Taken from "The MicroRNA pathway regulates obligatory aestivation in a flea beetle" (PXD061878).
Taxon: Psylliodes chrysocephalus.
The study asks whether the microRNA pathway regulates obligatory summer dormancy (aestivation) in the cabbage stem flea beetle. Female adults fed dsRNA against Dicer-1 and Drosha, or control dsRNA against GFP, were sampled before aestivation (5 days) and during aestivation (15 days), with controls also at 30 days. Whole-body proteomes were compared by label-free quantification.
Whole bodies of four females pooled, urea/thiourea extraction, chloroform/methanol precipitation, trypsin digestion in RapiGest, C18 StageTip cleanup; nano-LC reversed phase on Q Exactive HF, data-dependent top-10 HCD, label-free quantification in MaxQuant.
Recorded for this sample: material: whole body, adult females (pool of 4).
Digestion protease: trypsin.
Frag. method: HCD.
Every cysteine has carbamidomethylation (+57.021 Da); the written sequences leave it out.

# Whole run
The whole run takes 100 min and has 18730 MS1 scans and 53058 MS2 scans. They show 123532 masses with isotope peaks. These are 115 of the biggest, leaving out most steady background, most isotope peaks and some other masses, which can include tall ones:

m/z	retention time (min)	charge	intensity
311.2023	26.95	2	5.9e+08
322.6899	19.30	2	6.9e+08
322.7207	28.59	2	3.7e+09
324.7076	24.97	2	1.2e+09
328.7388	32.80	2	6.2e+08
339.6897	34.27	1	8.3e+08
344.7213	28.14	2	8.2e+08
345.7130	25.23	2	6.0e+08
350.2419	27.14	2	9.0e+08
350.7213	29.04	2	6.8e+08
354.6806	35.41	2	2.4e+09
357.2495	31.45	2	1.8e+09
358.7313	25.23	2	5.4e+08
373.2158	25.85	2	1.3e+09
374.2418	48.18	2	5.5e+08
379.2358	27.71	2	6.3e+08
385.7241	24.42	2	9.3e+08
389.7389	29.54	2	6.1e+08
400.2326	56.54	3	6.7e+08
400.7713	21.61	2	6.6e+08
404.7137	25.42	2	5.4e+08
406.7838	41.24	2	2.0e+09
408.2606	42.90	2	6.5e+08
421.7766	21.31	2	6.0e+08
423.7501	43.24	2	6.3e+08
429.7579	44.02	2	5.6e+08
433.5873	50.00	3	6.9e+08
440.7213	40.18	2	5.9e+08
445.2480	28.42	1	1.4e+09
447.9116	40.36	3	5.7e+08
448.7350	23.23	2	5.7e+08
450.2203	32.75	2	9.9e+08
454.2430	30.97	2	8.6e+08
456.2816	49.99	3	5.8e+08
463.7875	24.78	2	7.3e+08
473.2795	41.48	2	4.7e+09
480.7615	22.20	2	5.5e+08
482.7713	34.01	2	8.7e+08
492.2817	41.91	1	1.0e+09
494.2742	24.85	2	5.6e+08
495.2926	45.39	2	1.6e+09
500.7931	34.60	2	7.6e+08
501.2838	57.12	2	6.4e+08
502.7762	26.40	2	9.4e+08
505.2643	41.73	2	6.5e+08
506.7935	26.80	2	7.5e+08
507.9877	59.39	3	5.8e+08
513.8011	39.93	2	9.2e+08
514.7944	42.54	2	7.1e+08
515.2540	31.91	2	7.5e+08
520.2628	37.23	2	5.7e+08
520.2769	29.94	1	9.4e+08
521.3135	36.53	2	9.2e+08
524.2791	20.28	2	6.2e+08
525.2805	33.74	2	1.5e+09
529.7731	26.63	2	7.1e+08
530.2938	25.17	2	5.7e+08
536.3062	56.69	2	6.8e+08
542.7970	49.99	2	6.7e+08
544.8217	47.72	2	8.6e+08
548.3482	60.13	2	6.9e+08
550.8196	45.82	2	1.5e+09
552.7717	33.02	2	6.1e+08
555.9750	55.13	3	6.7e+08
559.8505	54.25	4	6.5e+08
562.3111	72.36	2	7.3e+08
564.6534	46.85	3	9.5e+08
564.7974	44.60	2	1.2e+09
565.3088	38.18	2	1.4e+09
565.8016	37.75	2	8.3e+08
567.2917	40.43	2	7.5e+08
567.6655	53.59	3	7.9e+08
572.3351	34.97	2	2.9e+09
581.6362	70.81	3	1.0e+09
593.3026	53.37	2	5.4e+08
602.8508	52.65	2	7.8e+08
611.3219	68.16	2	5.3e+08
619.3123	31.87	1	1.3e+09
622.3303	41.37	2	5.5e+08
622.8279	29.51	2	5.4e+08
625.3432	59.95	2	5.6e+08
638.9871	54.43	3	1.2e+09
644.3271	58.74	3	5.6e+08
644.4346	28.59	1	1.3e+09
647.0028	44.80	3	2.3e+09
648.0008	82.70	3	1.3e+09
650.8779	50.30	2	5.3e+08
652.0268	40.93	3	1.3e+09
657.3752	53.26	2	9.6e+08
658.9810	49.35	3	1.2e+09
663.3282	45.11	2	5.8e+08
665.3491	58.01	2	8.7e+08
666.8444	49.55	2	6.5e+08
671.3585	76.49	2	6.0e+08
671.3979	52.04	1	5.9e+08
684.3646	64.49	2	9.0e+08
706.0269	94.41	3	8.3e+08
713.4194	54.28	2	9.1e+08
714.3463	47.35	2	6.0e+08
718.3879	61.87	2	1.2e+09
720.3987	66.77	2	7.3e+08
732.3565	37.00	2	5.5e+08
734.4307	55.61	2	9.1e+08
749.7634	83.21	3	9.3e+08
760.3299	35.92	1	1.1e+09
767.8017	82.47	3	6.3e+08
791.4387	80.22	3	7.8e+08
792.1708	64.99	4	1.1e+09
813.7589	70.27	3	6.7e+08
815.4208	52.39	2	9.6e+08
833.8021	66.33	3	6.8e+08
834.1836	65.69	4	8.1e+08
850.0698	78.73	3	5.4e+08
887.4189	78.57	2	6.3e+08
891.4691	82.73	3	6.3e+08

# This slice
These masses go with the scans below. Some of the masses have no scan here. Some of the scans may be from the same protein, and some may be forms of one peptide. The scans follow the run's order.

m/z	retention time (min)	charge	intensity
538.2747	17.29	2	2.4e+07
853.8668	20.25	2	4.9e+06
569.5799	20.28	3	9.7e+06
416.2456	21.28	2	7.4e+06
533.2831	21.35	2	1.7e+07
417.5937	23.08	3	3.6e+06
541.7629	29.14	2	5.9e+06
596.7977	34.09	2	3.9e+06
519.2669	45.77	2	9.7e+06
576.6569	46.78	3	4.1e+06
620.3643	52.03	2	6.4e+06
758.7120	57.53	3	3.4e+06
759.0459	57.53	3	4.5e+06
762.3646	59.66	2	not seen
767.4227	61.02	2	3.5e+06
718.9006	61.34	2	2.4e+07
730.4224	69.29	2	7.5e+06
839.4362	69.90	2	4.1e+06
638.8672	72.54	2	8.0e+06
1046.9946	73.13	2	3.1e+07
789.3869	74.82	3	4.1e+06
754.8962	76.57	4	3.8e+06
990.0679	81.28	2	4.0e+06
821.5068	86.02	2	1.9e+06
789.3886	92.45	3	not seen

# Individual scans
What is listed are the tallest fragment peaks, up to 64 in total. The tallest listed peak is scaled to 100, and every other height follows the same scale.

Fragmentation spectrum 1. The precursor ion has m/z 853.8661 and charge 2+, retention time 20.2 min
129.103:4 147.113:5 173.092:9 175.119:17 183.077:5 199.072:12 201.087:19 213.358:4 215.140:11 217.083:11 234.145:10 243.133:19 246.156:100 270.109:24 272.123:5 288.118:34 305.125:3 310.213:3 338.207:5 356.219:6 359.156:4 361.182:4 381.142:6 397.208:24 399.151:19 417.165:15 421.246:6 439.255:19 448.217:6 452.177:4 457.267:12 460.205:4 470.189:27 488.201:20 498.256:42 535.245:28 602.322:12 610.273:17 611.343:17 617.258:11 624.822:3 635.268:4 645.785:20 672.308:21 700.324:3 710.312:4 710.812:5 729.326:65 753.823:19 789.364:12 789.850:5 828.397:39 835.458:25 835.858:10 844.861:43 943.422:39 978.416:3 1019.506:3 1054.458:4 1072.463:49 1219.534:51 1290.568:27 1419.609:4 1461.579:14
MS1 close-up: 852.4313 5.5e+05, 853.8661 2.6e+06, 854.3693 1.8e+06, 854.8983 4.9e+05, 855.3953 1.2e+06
Annotation:
a2 173.09
y1 175.12
b2-18 183.08
int. SE-18 199.07
b2 201.09
int. SE 217.08
y2 246.16
b3-18 270.11
int. DVG 272.12
b3 288.12
int. ASEA 359.16
y3 361.18
b4-18 399.15
b4 417.17
y4 448.22
a5 460.21
b5-18 470.19
b5 488.20
y5 535.25
y11^2+ 610.27
b6-18 617.26
b6 635.27
y12^2+ 645.79
y6 672.31
y13^2+ 710.31
y13^2+ iso1 710.81
y7 729.33
y14^2+ 753.82
y8 828.40
prec-18^2+ 844.86
y9 943.42
b9 978.42
y10-18 1054.46
y10 1072.46
y11 1219.53
y12 1290.57
y13 1419.61
b14 1461.58
Hits:
1. EASEAFEDVGHSSDAR | 0.99
From: Cytochrome b5 (PSYICH_LOCUS10406, A0A9P0D181)

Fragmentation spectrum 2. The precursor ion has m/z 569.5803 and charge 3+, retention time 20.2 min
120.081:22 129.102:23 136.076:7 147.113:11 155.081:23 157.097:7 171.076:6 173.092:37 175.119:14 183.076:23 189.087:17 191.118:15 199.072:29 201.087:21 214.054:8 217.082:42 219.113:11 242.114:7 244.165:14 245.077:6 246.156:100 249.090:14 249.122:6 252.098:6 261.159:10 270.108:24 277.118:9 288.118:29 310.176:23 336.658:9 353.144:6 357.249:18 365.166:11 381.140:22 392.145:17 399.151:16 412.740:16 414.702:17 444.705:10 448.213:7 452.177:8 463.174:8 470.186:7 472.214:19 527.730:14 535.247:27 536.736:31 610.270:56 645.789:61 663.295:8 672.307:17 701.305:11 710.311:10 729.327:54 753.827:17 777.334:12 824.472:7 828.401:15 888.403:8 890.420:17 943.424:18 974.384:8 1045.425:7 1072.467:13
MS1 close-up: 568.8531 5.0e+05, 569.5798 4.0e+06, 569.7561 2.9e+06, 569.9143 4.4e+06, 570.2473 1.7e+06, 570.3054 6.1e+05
The same neutral mass as scan 1, at another charge and at about the same time. Recurring here: scan 1's y7, y8, y9, y10, y11^2+, y12^2+, y13^2+ and y14^2+.
Annotation:
F immonium 120.08
int. VG-28 129.10
int. VG 157.10
a2 173.09
y1 175.12
b2-18 183.08
int. SE-28 189.09
int. AF-28 191.12
int. SE-18 199.07
b2 201.09
int. SE 217.08
int. AF 219.11
int. ED 245.08
y2 246.16
int. FE-28 249.12
b3-18 270.11
int. FE 277.12
b3 288.12
y6^2+ 336.66
y7^2+ 365.17
int. FED 392.15
b4-18 399.15
y8^2+ 414.70
y4 448.21
b5-18 470.19
y9^2+ 472.21
y10-18^2+ 527.73
y5 535.25
y10^2+ 536.74
y11^2+ 610.27
y12^2+ 645.79
y6 672.31
y13-18^2+ 701.31
y13^2+ 710.31
y7 729.33
y14^2+ 753.83
y8 828.40
y9 943.42
y10 1072.47
Hits:
1. EASEAFEDVGHSSDAR | 0.99
From: Cytochrome b5 (PSYICH_LOCUS10406, A0A9P0D181)

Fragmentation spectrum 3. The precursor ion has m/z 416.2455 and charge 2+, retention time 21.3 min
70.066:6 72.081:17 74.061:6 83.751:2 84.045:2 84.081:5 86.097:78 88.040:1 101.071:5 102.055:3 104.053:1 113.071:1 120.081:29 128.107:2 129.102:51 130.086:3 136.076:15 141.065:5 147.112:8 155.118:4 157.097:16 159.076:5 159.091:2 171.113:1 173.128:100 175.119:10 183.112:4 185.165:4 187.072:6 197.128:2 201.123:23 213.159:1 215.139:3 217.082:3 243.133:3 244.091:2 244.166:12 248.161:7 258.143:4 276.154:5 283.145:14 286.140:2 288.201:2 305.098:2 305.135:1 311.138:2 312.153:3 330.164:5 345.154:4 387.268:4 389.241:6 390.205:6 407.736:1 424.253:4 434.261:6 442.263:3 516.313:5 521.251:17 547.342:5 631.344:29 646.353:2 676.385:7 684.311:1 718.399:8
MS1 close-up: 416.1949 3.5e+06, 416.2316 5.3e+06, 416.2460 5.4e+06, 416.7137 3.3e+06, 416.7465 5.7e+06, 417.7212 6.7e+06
Annotation:
E-18 immonium 84.05
K-17 immonium 84.08
L/I immonium 86.10
E immonium 102.06
y1-18 129.10
y1-17 130.09
y1 147.11
a2 173.13
b2-18 183.11
b2 201.12
int. EL-28 215.14
int. SE 217.08
int. EL 243.13
y2-18 258.14
y2 276.15
b3-18 312.15
b3 330.16
y3 389.24
prec-17^2+ 407.74
y6 718.40
Hits:
1. ISELLEK | 0.50
2. LSEIIEK | 0.50
From: Tubulin-specific chaperone D (PSYICH_LOCUS5068, A0A9P0CS42)

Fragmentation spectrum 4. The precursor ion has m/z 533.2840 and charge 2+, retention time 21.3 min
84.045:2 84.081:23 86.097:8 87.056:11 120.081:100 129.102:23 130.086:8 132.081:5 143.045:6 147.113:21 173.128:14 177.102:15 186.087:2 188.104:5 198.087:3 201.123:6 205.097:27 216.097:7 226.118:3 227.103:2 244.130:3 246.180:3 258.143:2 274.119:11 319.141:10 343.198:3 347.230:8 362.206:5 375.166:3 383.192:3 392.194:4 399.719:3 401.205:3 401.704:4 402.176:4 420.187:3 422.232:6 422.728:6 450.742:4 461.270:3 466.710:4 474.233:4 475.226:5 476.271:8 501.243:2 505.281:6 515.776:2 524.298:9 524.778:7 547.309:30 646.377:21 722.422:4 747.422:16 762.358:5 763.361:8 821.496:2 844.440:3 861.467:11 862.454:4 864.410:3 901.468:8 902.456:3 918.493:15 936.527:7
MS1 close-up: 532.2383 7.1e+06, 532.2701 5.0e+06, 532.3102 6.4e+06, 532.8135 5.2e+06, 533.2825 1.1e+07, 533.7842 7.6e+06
Annotation:
E-18 immonium 84.05
K-17 immonium 84.08
N immonium 87.06
F immonium 120.08
y1-18 129.10
y1-17 130.09
y1 147.11
int. TV-28 173.13
a2 177.10
int. NT-28 188.10
int. NT-18 198.09
int. TV 201.12
b2 205.10
int. NT 216.10
y2 246.18
b3 319.14
y3 347.23
a4 392.19
int. TVAE 401.21
b4-18 402.18
b4 420.19
y8-18^2+ 422.23
y8-17^2+ 422.73
y9-18^2+ 450.74
y4 476.27
b5-18 501.24
y5 547.31
y6 646.38
y7 747.42
y8-17 844.44
y8 861.47
y9-17 901.47
y9 918.49
Hits:
1. FGNTVAETVK | 0.99
From: Uncharacterized protein (PSYICH_LOCUS6675, A0A9P0GAF8)

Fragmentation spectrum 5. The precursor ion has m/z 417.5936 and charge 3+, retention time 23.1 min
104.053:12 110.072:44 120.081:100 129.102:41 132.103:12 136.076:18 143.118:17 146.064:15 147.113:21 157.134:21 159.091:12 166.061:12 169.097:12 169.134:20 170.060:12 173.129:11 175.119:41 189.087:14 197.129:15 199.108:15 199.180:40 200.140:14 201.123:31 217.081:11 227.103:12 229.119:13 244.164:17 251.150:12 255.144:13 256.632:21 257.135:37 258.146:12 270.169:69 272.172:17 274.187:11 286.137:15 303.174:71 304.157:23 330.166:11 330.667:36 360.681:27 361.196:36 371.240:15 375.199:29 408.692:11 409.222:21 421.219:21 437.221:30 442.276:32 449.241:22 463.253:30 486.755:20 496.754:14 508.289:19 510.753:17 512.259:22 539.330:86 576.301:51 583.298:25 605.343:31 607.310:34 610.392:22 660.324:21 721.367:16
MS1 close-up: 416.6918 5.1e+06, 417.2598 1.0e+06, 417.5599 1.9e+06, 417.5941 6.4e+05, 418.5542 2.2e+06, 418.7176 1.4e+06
Annotation:
a2 157.13
y1 175.12
b4-17^2+ 197.13
y2-17 255.14
y5^2+ 270.17
y2 272.17
y3 371.24
y4 442.28
y5 539.33
b6 610.39
Hits:
1. ALKPTVTPAVPR picked at isotope +1 | 0.99
From: Long-chain-fatty-acid--CoA ligase (PSYICH_LOCUS9766, A0A9P0D4G9)

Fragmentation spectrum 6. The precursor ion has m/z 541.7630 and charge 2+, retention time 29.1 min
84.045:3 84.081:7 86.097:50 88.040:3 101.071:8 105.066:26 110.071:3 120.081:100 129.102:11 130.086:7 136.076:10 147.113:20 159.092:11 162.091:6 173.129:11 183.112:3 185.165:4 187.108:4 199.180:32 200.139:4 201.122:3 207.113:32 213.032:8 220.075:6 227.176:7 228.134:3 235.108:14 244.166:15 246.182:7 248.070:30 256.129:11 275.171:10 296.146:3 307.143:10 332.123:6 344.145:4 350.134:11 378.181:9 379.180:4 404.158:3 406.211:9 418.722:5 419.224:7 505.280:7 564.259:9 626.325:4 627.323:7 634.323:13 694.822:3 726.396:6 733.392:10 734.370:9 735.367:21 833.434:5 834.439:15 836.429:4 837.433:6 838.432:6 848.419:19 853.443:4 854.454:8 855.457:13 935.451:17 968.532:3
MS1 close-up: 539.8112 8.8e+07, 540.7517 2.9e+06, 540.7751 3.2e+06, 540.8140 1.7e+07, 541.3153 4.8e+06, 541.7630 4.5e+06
Annotation:
E-18 immonium 84.05
K-17 immonium 84.08
D immonium 88.04
F immonium 120.08
y1-18 129.10
y1-17 130.09
y1 147.11
y2-18 200.14
y2-17 201.12
a2 207.11
b2 235.11
y3 275.17
b3-18 332.12
int. DVE 344.15
b3 350.13
y4 406.21
y5 505.28
y6 634.32
y7 733.39
y8 848.42
y9 935.45
Hits:
1. FSDVEVMGAK | 0.99
From: Long-chain-fatty-acid--CoA ligase (PSYICH_LOCUS9766, A0A9P0D4G9)

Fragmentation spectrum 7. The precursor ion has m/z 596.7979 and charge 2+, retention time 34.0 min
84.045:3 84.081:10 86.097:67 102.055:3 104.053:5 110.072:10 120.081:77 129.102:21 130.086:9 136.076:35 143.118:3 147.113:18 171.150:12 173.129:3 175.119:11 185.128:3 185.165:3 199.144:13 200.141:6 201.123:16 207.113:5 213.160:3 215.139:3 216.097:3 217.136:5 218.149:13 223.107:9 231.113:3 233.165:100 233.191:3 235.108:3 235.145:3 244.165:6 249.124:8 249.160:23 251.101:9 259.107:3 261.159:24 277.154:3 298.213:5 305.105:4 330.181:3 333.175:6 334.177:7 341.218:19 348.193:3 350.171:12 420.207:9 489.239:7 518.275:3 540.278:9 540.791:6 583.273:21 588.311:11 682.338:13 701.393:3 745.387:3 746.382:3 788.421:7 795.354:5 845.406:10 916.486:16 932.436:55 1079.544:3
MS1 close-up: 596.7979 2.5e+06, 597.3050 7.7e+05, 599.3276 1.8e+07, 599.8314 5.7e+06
Annotation:
K-17 immonium 84.08
L/I immonium 86.10
F immonium 120.08
y1-18 129.10
y1-17 130.09
Y immonium 136.08
y1 147.11
y2-18 200.14
y2-17 201.12
y2 218.15
int. SY-28 223.11
a2 233.17
int. SY 251.10
b2 261.16
b3-18 330.18
y3 333.18
b3 348.19
int. SYV 350.17
y4 420.21
y5 583.27
y6 682.34
y7 845.41
y8 932.44
Hits:
1. FISYVYSDAK | 0.99
From: Long-chain-fatty-acid--CoA ligase (PSYICH_LOCUS9766, A0A9P0D4G9)
Probably co-isolated: LYGLLDHAYK/2 at m/z 596.82, with b2 277.15, b3 334.18, y4 518.28, y6 746.38, y8 916.49, y9 1079.54

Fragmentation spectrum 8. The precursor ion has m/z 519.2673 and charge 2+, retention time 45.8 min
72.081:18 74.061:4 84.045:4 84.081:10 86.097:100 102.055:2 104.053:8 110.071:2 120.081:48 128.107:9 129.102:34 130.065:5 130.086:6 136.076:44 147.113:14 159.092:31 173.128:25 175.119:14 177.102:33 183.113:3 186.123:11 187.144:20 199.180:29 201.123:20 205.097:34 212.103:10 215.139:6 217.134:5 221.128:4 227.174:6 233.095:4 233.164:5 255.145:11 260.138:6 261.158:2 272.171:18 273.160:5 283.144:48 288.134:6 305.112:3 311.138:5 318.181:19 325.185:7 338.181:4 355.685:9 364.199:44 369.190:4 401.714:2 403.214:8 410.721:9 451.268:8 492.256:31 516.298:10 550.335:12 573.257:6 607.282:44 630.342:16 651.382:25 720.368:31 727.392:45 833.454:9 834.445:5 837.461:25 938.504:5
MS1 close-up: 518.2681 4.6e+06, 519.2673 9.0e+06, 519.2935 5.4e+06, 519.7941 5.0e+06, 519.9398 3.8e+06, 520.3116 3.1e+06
Annotation:
L/I immonium 86.10
M immonium 104.05
F immonium 120.08
Y immonium 136.08
y1 175.12
int. PN 212.10
y2-17 255.15
y2 272.17
a2 283.14
b2 311.14
int. PNL 325.19
y6-17^2+ 355.69
y6^2+ 364.20
y3 403.21
y4 516.30
y5 630.34
y6 727.39
Hits:
1. YFPNLMPR | 0.99
From: Uncharacterized protein (PSYICH_LOCUS14235, A0A9P0DBY1)

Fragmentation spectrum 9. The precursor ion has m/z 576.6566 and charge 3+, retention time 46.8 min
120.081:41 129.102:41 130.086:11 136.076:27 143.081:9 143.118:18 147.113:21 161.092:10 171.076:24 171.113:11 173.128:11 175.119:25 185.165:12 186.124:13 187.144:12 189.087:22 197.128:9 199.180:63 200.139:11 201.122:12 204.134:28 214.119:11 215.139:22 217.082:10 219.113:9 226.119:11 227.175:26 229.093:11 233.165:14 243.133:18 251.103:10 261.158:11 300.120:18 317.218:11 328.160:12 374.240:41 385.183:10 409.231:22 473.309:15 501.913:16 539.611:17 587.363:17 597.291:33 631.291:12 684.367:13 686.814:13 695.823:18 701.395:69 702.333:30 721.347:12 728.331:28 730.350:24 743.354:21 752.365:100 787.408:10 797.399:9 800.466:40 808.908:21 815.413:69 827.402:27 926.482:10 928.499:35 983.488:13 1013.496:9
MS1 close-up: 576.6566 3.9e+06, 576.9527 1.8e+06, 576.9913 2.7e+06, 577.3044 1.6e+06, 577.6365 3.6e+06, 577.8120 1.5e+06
Annotation:
y1-18 129.10
y1-17 130.09
y1 147.11
y2-18 186.12
a2 189.09
y2 204.13
b2 217.08
y3 317.22
int. VNN 328.16
y4 374.24
int. NNVG 385.18
y5 473.31
y7-17 684.37
y7 701.40
b6 702.33
b7-18 797.40
y8 800.47
b7 815.41
b8 928.50
Hits:
1. SEEKLDILVNNVGIGK | 0.99
From: Uncharacterized protein (PSYICH_LOCUS14235, A0A9P0DBY1)

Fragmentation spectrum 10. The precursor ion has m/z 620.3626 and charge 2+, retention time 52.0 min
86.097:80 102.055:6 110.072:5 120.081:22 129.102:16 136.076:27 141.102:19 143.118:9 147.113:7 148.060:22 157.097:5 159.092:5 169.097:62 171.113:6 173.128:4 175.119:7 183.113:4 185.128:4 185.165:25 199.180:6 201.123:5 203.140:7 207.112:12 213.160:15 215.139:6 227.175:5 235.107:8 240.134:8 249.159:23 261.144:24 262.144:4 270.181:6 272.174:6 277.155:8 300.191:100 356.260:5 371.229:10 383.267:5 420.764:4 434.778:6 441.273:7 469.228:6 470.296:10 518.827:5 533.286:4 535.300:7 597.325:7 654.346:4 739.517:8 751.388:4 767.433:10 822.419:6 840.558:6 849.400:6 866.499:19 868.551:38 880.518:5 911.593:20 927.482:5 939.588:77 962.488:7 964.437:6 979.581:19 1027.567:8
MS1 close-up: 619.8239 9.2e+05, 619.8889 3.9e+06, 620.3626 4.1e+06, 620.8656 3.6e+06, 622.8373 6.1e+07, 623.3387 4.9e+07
Annotation:
L/I immonium 86.10
E immonium 102.06
y1 148.06
a2 185.17
b2 213.16
y2 261.14
b3 270.18
b4 383.27
int. PEEI 469.23
b8 866.50
b9 979.58
y9 1027.57
Hits:
1. IVGLKPEEILE | 0.99
From: Uncharacterized protein (PSYICH_LOCUS14235, A0A9P0DBY1)

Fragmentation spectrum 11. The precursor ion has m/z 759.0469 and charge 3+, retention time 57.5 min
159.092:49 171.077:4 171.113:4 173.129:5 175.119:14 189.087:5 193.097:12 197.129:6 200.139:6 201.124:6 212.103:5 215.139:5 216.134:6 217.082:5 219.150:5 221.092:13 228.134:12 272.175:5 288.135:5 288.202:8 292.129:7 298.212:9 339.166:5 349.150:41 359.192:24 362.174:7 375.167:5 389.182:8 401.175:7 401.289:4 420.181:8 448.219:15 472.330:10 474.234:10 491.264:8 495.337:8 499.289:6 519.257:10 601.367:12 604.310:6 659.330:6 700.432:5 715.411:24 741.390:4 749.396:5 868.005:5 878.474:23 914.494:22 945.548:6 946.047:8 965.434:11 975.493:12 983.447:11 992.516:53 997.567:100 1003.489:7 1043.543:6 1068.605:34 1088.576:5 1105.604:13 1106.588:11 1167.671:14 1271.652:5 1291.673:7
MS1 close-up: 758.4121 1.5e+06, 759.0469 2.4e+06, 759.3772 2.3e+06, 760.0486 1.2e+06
Annotation:
W immonium 159.09
y1 175.12
a2 189.09
b2 217.08
y2 288.20
int. ALL 298.21
int. PYQ 389.18
y3 401.29
y5 601.37
y6 715.41
y7 878.47
b8-18 965.43
y8-17 975.49
b8 983.45
y8 992.52
y9-17 1088.58
y9 1105.60
y10 1291.67
Hits:
1. ESYSKPYQWLNYNEALLR picked at isotope +1 | 0.99
From: Long-chain-fatty-acid--CoA ligase (PSYICH_LOCUS9766, A0A9P0D4G9)

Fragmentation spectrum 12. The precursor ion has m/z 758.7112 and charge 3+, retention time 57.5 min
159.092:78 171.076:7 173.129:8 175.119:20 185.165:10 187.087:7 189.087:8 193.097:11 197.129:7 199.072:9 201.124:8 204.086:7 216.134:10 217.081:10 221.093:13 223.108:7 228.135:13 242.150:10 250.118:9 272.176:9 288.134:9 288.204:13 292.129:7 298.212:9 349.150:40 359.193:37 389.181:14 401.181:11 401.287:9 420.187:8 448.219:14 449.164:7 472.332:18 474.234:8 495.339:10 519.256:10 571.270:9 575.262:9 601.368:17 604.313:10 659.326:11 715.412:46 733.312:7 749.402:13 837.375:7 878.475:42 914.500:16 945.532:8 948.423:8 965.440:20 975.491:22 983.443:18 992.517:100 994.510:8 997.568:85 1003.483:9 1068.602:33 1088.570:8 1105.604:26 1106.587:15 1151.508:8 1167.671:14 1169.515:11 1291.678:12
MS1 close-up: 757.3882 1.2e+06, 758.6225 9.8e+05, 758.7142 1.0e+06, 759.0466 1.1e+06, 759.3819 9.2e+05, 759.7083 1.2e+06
Annotation:
W immonium 159.09
y1 175.12
a2 189.09
b2-18 199.07
int. SK 216.13
b2 217.08
int. LN 228.14
y2 288.20
int. YQ 292.13
int. ALL 298.21
int. PYQ 389.18
y3 401.29
b4-18 449.16
int. PYQW 575.26
y5 601.37
y6 715.41
y7 878.48
b8-18 965.44
y8-17 975.49
b8 983.44
y8 992.52
y9-17 1088.57
y9 1105.60
b9-18 1151.51
y10 1291.68
Hits:
1. ESYSKPYQWLNYNEALLR | 0.99
From: Long-chain-fatty-acid--CoA ligase (PSYICH_LOCUS9766, A0A9P0D4G9)

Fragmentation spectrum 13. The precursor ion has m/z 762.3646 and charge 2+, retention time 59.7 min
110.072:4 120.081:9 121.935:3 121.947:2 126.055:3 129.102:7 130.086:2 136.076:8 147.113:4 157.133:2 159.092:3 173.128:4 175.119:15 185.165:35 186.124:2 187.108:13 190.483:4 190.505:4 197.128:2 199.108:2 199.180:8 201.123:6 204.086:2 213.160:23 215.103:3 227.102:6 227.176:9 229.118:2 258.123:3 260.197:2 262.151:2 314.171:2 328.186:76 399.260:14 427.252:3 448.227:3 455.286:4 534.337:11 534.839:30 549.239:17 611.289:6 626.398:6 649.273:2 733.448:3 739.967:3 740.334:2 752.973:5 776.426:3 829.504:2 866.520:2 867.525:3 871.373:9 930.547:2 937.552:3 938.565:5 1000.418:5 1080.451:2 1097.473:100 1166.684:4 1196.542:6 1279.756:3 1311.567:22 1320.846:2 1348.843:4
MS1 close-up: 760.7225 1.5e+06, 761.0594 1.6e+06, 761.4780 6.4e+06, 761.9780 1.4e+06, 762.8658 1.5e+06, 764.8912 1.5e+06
Annotation:
Y immonium 136.08
W immonium 159.09
y1 175.12
a2 185.17
int. VD-28 187.11
int. VP 197.13
int. PE-28 199.11
b2 213.16
int. VD 215.10
int. PE 227.10
y2 262.15
int. VDV 314.17
b3 328.19
a4 399.26
b4 427.25
y3 448.23
y8^2+ 549.24
y4 611.29
y5 740.33
y6 871.37
y7 1000.42
y8-17 1080.45
y8 1097.47
y9 1196.54
y10 1311.57
Hits:
1. LVDVPEMEYWSR | 0.99
From: Long-chain-fatty-acid--CoA ligase (PSYICH_LOCUS9766, A0A9P0D4G9)

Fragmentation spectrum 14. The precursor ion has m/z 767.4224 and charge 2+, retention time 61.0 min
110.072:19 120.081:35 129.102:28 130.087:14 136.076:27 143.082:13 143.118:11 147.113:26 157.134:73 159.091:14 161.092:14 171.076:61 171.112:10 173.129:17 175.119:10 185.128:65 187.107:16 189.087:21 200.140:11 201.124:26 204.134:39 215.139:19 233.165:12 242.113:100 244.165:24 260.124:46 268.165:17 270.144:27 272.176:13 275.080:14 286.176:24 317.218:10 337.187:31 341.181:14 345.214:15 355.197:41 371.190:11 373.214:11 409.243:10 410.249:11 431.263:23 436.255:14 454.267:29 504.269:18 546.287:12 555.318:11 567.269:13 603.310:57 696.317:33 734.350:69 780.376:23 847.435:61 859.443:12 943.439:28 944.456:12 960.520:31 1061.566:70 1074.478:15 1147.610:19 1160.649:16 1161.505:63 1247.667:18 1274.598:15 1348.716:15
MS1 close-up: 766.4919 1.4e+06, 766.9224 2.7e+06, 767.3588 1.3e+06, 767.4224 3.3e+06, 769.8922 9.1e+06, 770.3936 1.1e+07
Annotation:
y1-18 129.10
y1-17 130.09
int. IG-28 143.12
y1 147.11
a2 157.13
int. TS-28 161.09
int. TS-18 171.08
int. IG 171.11
int. VT-28 173.13
b2 185.13
y2-17 187.11
int. TS 189.09
int. VT 201.12
y2 204.13
int. LT 215.14
b3-18 268.17
b3 286.18
y3 317.22
b4-18 355.20
y4 431.26
b5-18 454.27
y5 546.29
b6-18 555.32
y6 603.31
y7 734.35
y8 847.44
y9 960.52
y10 1061.57
y12 1247.67
y13 1348.72
Hits:
1. ALTSVTLLMGDNIGK picked at isotope +1 | 0.99
From: Tubulin-specific chaperone D (PSYICH_LOCUS5068, A0A9P0CS42)

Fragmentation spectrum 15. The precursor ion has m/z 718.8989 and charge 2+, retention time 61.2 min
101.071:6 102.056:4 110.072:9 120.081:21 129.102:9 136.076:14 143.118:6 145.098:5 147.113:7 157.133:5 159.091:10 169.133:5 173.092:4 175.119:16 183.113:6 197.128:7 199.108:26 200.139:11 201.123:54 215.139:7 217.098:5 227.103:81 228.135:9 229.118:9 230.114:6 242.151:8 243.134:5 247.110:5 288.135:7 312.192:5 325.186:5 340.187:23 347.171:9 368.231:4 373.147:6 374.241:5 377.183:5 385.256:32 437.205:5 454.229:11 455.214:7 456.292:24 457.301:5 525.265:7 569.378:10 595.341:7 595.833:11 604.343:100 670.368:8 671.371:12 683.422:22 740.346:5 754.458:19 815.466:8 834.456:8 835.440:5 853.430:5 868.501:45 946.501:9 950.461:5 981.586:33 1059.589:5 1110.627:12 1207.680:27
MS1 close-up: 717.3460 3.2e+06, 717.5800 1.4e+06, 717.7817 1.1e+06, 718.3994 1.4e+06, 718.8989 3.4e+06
Annotation: none made
Hits: no peptide assigned

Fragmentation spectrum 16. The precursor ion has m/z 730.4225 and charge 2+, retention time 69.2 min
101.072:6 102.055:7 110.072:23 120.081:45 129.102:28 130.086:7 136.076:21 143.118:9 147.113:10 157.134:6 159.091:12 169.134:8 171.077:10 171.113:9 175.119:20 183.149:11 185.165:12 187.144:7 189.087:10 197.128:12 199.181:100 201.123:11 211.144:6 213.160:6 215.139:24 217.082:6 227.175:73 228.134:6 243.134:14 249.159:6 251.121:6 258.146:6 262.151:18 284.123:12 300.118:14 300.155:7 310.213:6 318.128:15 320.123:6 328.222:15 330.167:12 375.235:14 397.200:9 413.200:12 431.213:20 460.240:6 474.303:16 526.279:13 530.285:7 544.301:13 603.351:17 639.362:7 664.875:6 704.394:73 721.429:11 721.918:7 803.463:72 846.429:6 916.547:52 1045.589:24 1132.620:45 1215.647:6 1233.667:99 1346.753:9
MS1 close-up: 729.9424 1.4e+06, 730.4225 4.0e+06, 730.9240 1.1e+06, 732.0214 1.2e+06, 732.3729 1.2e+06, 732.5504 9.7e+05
Annotation:
E immonium 102.06
int. TS-18 171.08
y1 175.12
int. LV-28 185.17
int. LT-28 187.14
int. TS 189.09
int. LT-18 197.13
a2 199.18
int. VT 201.12
int. LV 213.16
int. LT 215.14
int. SE 217.08
b2 227.18
int. EL 243.13
y2 262.15
int. TSE-18 300.12
b3-18 310.21
int. TSE 318.13
b3 328.22
int. SEL 330.17
y3 375.24
int. LTSE 431.21
y4 474.30
b5 544.30
y5 603.35
y12-18^2+ 664.88
y6 704.39
y7 803.46
y8 916.55
y9 1045.59
y10 1132.62
y11-18 1215.65
y11 1233.67
y12 1346.75
Hits:
1. ILTSELVTEVLSR | 0.99
From: Tubulin-specific chaperone D (PSYICH_LOCUS5068, A0A9P0CS42)

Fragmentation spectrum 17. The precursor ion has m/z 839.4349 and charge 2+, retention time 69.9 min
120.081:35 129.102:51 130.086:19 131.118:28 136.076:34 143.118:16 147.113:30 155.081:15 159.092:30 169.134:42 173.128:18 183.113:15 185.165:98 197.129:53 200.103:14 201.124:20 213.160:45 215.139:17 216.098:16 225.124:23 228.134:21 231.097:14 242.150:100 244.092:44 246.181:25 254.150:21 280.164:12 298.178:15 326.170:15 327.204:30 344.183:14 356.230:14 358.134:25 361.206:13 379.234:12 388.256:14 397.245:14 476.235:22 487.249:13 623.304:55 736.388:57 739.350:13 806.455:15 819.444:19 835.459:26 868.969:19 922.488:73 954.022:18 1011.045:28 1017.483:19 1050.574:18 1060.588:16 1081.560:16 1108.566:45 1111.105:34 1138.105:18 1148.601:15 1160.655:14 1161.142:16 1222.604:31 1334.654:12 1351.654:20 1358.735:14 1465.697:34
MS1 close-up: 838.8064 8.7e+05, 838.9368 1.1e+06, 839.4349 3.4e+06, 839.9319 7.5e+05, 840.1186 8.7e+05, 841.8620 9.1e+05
Annotation:
F immonium 120.08
y1-18 129.10
y1-17 130.09
y1 147.11
W immonium 159.09
a2 185.17
b2 213.16
int. NE-28 216.10
int. IN 228.13
int. NE 244.09
y2 246.18
b3 327.20
y3-17 344.18
int. NEN 358.13
y3 361.21
y4 476.24
y5 623.30
y6 736.39
y7 835.46
y8 922.49
y9 1108.57
y10 1222.60
y11 1351.65
y12 1465.70
Hits:
1. VINENWSVIFDDVK | 0.90
From: Uncharacterized protein (PSYICH_LOCUS320, A0A9P0CIE9)

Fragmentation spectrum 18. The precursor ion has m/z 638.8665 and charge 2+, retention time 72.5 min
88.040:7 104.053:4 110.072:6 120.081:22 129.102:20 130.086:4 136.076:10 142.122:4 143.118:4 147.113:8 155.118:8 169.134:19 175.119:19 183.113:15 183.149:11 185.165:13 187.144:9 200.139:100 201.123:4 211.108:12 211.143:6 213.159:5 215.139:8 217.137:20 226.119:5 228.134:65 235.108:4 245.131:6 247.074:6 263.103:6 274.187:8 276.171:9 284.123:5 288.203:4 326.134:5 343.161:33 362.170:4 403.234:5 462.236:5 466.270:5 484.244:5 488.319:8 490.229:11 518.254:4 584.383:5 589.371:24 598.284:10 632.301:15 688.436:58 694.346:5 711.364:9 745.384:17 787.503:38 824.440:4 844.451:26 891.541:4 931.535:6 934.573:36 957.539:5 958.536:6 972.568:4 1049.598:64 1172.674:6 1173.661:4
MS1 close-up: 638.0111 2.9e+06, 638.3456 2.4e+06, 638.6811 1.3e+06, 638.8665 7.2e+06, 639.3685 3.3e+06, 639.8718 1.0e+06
Annotation:
D immonium 88.04
F immonium 120.08
y1 175.12
int. VT-18 183.11
a2 200.14
int. VT 201.12
b2-17 211.11
b2 228.13
int. DF-28 235.11
int. DF 263.10
y2 288.20
b3-17 326.13
b3 343.16
int. DFV 362.17
a4 462.24
y4 488.32
b4 490.23
y5 589.37
y6 688.44
y7 787.50
y8 934.57
y9 1049.60
Hits:
1. NLDFVVTSLIR | 0.99
From: Tubulin-specific chaperone D (PSYICH_LOCUS5068, A0A9P0CS42)

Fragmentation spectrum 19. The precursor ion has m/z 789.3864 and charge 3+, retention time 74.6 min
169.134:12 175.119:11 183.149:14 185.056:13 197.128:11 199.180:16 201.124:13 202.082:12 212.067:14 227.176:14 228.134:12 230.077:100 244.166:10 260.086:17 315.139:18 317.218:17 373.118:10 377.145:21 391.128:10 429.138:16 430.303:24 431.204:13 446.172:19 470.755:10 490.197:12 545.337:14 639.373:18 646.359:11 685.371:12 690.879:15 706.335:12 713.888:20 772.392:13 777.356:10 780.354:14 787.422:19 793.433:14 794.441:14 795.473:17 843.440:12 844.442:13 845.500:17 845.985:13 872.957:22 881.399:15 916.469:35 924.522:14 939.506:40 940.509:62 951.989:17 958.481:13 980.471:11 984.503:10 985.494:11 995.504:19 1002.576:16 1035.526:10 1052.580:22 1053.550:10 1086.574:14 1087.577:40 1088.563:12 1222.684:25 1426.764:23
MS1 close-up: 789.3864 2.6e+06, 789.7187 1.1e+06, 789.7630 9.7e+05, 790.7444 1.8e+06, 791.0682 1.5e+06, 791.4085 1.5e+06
Annotation:
a2 202.08
b2-18 212.07
b2 230.08
y3 317.22
b3 377.15
y4 430.30
y12^2+ 685.37
y13^2+ 713.89
y14^2+ 787.42
y7 795.47
y15^2+ 844.44
y16^2+ 872.96
y17^2+ 916.47
y8 924.52
y18^2+ 951.99
y19^2+ 995.50
y9 1052.58
y11 1222.68
y13 1426.76
Hits:
1. DNFSASGNFGFGIQEHIDLGIK | 0.99
From: 60S ribosomal protein L11 (PSYICH_LOCUS5900, A0A9P0CUR4)

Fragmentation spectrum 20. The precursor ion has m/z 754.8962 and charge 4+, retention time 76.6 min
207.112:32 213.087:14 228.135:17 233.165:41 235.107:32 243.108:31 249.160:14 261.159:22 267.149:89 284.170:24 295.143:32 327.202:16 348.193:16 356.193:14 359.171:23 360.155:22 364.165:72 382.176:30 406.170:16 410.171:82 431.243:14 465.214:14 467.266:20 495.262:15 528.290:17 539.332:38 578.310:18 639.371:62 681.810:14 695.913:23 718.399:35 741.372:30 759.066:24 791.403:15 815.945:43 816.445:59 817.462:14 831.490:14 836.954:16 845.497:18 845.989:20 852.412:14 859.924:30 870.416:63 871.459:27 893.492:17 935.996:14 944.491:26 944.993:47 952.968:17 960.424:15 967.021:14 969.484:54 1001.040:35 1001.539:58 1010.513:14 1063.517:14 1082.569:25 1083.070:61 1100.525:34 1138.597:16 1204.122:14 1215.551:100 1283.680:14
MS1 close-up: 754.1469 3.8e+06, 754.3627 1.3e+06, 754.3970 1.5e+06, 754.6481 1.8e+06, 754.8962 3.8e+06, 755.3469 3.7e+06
Annotation:
a2 207.11
b2 235.11
int. SFI 348.19
b3-18 364.17
b3 382.18
a4 467.27
b4 495.26
y9^2+ 528.29
y6 718.40
y14^2+ 815.95
y14^2+ iso1 816.45
y7 831.49
y15-17^2+ 871.46
y16-17^2+ 936.00
y16^2+ 944.49
y16^2+ iso1 944.99
y17^2+ 1001.04
y17^2+ iso1 1001.54
y18^2+ 1082.57
y18^2+ iso1 1083.07
y20^2+ 1204.12
y11 1283.68
Hits:
1. FSFILN(+0.98)QYIEQPHLIDSHISELLEK picked at isotope +2 | 0.60
2. FSFILNQYIEQPHLIDSHISELLEK picked at isotope +3 | 0.10
3. FSFILNQ(+0.98)YIEQPHLIDSHISELLEK picked at isotope +2 | 0.10
4. FSFILNQYIEQ(+0.98)PHLIDSHISELLEK picked at isotope +2 | 0.05
From: Tubulin-specific chaperone D (PSYICH_LOCUS5068, A0A9P0CS42)

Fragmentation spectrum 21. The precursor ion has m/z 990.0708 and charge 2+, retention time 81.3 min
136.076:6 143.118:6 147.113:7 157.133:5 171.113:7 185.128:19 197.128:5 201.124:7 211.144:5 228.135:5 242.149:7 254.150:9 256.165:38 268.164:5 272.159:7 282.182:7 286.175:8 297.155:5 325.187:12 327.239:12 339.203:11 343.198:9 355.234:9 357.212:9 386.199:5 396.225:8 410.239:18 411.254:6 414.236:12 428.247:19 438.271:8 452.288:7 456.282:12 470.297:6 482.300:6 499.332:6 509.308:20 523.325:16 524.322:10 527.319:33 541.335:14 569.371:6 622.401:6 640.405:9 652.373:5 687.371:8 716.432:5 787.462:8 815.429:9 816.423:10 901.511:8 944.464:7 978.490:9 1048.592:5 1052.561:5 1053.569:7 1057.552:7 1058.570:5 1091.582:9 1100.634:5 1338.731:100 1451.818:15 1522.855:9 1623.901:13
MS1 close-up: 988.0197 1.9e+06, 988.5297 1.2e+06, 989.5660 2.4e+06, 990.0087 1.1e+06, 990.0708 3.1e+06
Annotation:
Y immonium 136.08
int. AV-28 143.12
y1 147.11
a2 157.13
int. AV 171.11
b2 185.13
int. VT 201.12
int. LP 211.14
int. LQ 242.15
int. AVT-18 254.15
b3 256.17
int. TAL-18 268.16
int. AVT 272.16
int. ALP 282.18
int. TAL 286.18
a4 327.24
int. AAVT 343.20
b4 355.23
b5-18 438.27
b5 456.28
b6-18 509.31
int. PALLQ 523.33
b6 527.32
b7 640.41
y5 687.37
y7 944.46
y8 1057.55
y11 1338.73
y12 1451.82
y13 1522.86
y14 1623.90
Hits:
1. LAAVTALPALLQEYYLTK picked at isotope +1 | 0.99
From: Tubulin-specific chaperone D (PSYICH_LOCUS5068, A0A9P0CS42)

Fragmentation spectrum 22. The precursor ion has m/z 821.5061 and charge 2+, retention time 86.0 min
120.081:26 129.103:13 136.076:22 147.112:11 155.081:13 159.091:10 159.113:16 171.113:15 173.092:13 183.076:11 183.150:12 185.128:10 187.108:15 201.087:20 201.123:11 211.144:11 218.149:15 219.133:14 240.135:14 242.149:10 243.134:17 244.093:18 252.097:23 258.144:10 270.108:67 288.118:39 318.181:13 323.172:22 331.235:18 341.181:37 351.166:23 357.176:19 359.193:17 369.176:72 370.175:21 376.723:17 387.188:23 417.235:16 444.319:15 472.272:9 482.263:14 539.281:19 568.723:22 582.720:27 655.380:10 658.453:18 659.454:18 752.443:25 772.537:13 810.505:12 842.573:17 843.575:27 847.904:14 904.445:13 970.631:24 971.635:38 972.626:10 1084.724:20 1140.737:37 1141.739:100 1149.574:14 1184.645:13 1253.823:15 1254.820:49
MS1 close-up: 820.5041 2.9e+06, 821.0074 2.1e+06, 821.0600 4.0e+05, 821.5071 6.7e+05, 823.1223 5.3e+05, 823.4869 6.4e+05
Annotation:
y1-18 129.10
y1 147.11
a2 173.09
b2-18 183.08
b2 201.09
y2-17 201.12
y2 218.15
int. ASV-18 240.14
int. ASV 258.14
b3-18 270.11
b3 288.12
y3 331.24
a4 359.19
b4-18 369.18
b4 387.19
y4 444.32
b5-18 482.26
b6-18 539.28
y6 658.45
y6 iso1 659.45
y8 842.57
y8 iso1 843.58
y9 970.63
y9 iso1 971.64
y11 1140.74
y11 iso1 1141.74
y12 1253.82
y12 iso1 1254.82
Hits:
1. EASVLGLQAITLLLAK picked at isotope +2 | 0.99
From: Tubulin-specific chaperone D (PSYICH_LOCUS5068, A0A9P0CS42)

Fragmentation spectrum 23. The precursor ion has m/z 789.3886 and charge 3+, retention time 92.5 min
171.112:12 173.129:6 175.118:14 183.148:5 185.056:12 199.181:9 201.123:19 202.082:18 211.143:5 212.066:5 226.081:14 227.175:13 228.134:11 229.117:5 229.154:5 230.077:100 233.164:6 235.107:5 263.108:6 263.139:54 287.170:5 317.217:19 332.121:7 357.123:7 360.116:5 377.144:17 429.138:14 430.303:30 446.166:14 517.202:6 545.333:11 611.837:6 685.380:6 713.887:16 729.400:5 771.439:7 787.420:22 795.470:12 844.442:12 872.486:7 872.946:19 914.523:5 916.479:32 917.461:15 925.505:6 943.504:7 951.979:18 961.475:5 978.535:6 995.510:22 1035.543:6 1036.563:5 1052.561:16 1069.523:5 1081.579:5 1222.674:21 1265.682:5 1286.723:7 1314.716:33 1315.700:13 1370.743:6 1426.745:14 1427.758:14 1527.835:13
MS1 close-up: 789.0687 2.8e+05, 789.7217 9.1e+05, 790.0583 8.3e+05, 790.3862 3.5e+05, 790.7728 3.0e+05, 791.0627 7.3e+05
The same precursor as scan 19, but 18 min later. The peaks in common include that scan's y13, y13^2+, y14^2+, y15^2+, y16^2+, y17^2+, y18^2+ and y19^2+.
Annotation:
int. GI 171.11
int. ID-28 201.12
a2 202.08
b2-18 212.07
int. ID 229.12
b2 230.08
int. FS 235.11
y3 317.22
b3-17 360.12
b3 377.14
y4 430.30
b4-18 446.17
b5-18 517.20
y5 545.33
y11^2+ 611.84
y12^2+ 685.38
y13^2+ 713.89
y14^2+ 787.42
y7 795.47
y15^2+ 844.44
y16^2+ 872.95
y17^2+ 916.48
y18^2+ 951.98
y19^2+ 995.51
y9-17 1035.54
y9 1052.56
y11 1222.67
y13 1426.75
y13 iso1 1427.76
Hits:
1. DNFSASGNFGFGIQEHIDLGIK | 0.99
From: 60S ribosomal protein L11 (PSYICH_LOCUS5900, A0A9P0CUR4)

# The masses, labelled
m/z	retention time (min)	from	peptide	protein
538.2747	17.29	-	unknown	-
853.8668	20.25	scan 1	EASEAFEDVGHSSDAR	Cytochrome b5 (A0A9P0D181)
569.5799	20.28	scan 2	EASEAFEDVGHSSDAR	Cytochrome b5 (A0A9P0D181)
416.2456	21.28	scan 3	ISELLEK (I or L uncertain)	Tubulin-specific chaperone D (A0A9P0CS42)
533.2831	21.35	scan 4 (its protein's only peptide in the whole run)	FGNTVAETVK	Uncharacterized protein (A0A9P0GAF8) (rests on one peptide)
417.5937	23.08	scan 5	ALKPTVTPAVPR picked at isotope +1	Long-chain-fatty-acid--CoA ligase (A0A9P0D4G9)
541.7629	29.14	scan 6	FSDVEVMGAK	Long-chain-fatty-acid--CoA ligase (A0A9P0D4G9)
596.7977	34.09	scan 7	FISYVYSDAK	Long-chain-fatty-acid--CoA ligase (A0A9P0D4G9)
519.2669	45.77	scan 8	YFPNLMPR	Uncharacterized protein (A0A9P0DBY1)
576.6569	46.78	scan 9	SEEKLDILVNNVGIGK	Uncharacterized protein (A0A9P0DBY1)
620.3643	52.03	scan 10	IVGLKPEEILE	Uncharacterized protein (A0A9P0DBY1)
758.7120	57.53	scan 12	ESYSKPYQWLNYNEALLR	Long-chain-fatty-acid--CoA ligase (A0A9P0D4G9)
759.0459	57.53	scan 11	ESYSKPYQWLNYNEALLR picked at isotope +1	Long-chain-fatty-acid--CoA ligase (A0A9P0D4G9)
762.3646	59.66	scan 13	LVDVPEMEYWSR	Long-chain-fatty-acid--CoA ligase (A0A9P0D4G9)
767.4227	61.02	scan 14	ALTSVTLLMGDNIGK picked at isotope +1	Tubulin-specific chaperone D (A0A9P0CS42)
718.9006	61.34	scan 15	unknown	-
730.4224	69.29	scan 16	ILTSELVTEVLSR	Tubulin-specific chaperone D (A0A9P0CS42)
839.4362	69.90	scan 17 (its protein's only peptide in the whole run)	VINENWSVIFDDVK	Uncharacterized protein (A0A9P0CIE9) (rests on one peptide)
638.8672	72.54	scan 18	NLDFVVTSLIR	Tubulin-specific chaperone D (A0A9P0CS42)
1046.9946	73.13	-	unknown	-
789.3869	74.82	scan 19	DNFSASGNFGFGIQEHIDLGIK	60S ribosomal protein L11 (A0A9P0CUR4)
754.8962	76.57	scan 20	FSFILN(+0.98)QYIEQPHLIDSHISELLEK picked at isotope +2 (uncertain)	Tubulin-specific chaperone D (A0A9P0CS42)
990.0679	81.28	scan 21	LAAVTALPALLQEYYLTK picked at isotope +1	Tubulin-specific chaperone D (A0A9P0CS42)
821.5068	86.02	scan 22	EASVLGLQAITLLLAK picked at isotope +2	Tubulin-specific chaperone D (A0A9P0CS42)
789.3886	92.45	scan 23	DNFSASGNFGFGIQEHIDLGIK	60S ribosomal protein L11 (A0A9P0CUR4)

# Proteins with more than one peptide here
- Scans 3, 14, 16, 18, 20, 21 and 22: 7 peptides of Tubulin-specific chaperone D (PSYICH_LOCUS5068, A0A9P0CS42). These scans cover residues 56-80, 708-725, 767-777, 798-812, 847-862 and 867-879 of its 1164 residues.
- Scans 5, 6, 7, 11, 12 and 13: 5 peptides of Long-chain-fatty-acid--CoA ligase (PSYICH_LOCUS9766, A0A9P0D4G9). These scans cover residues 48-57, 80-97, 212-221, 320-331 and 455-466 of its 661 residues.
- Scans 8, 9 and 10: 3 peptides of Uncharacterized protein (PSYICH_LOCUS14235, A0A9P0DBY1). These scans cover residues 112-127, 298-305 and 323-333 of its 333 residues.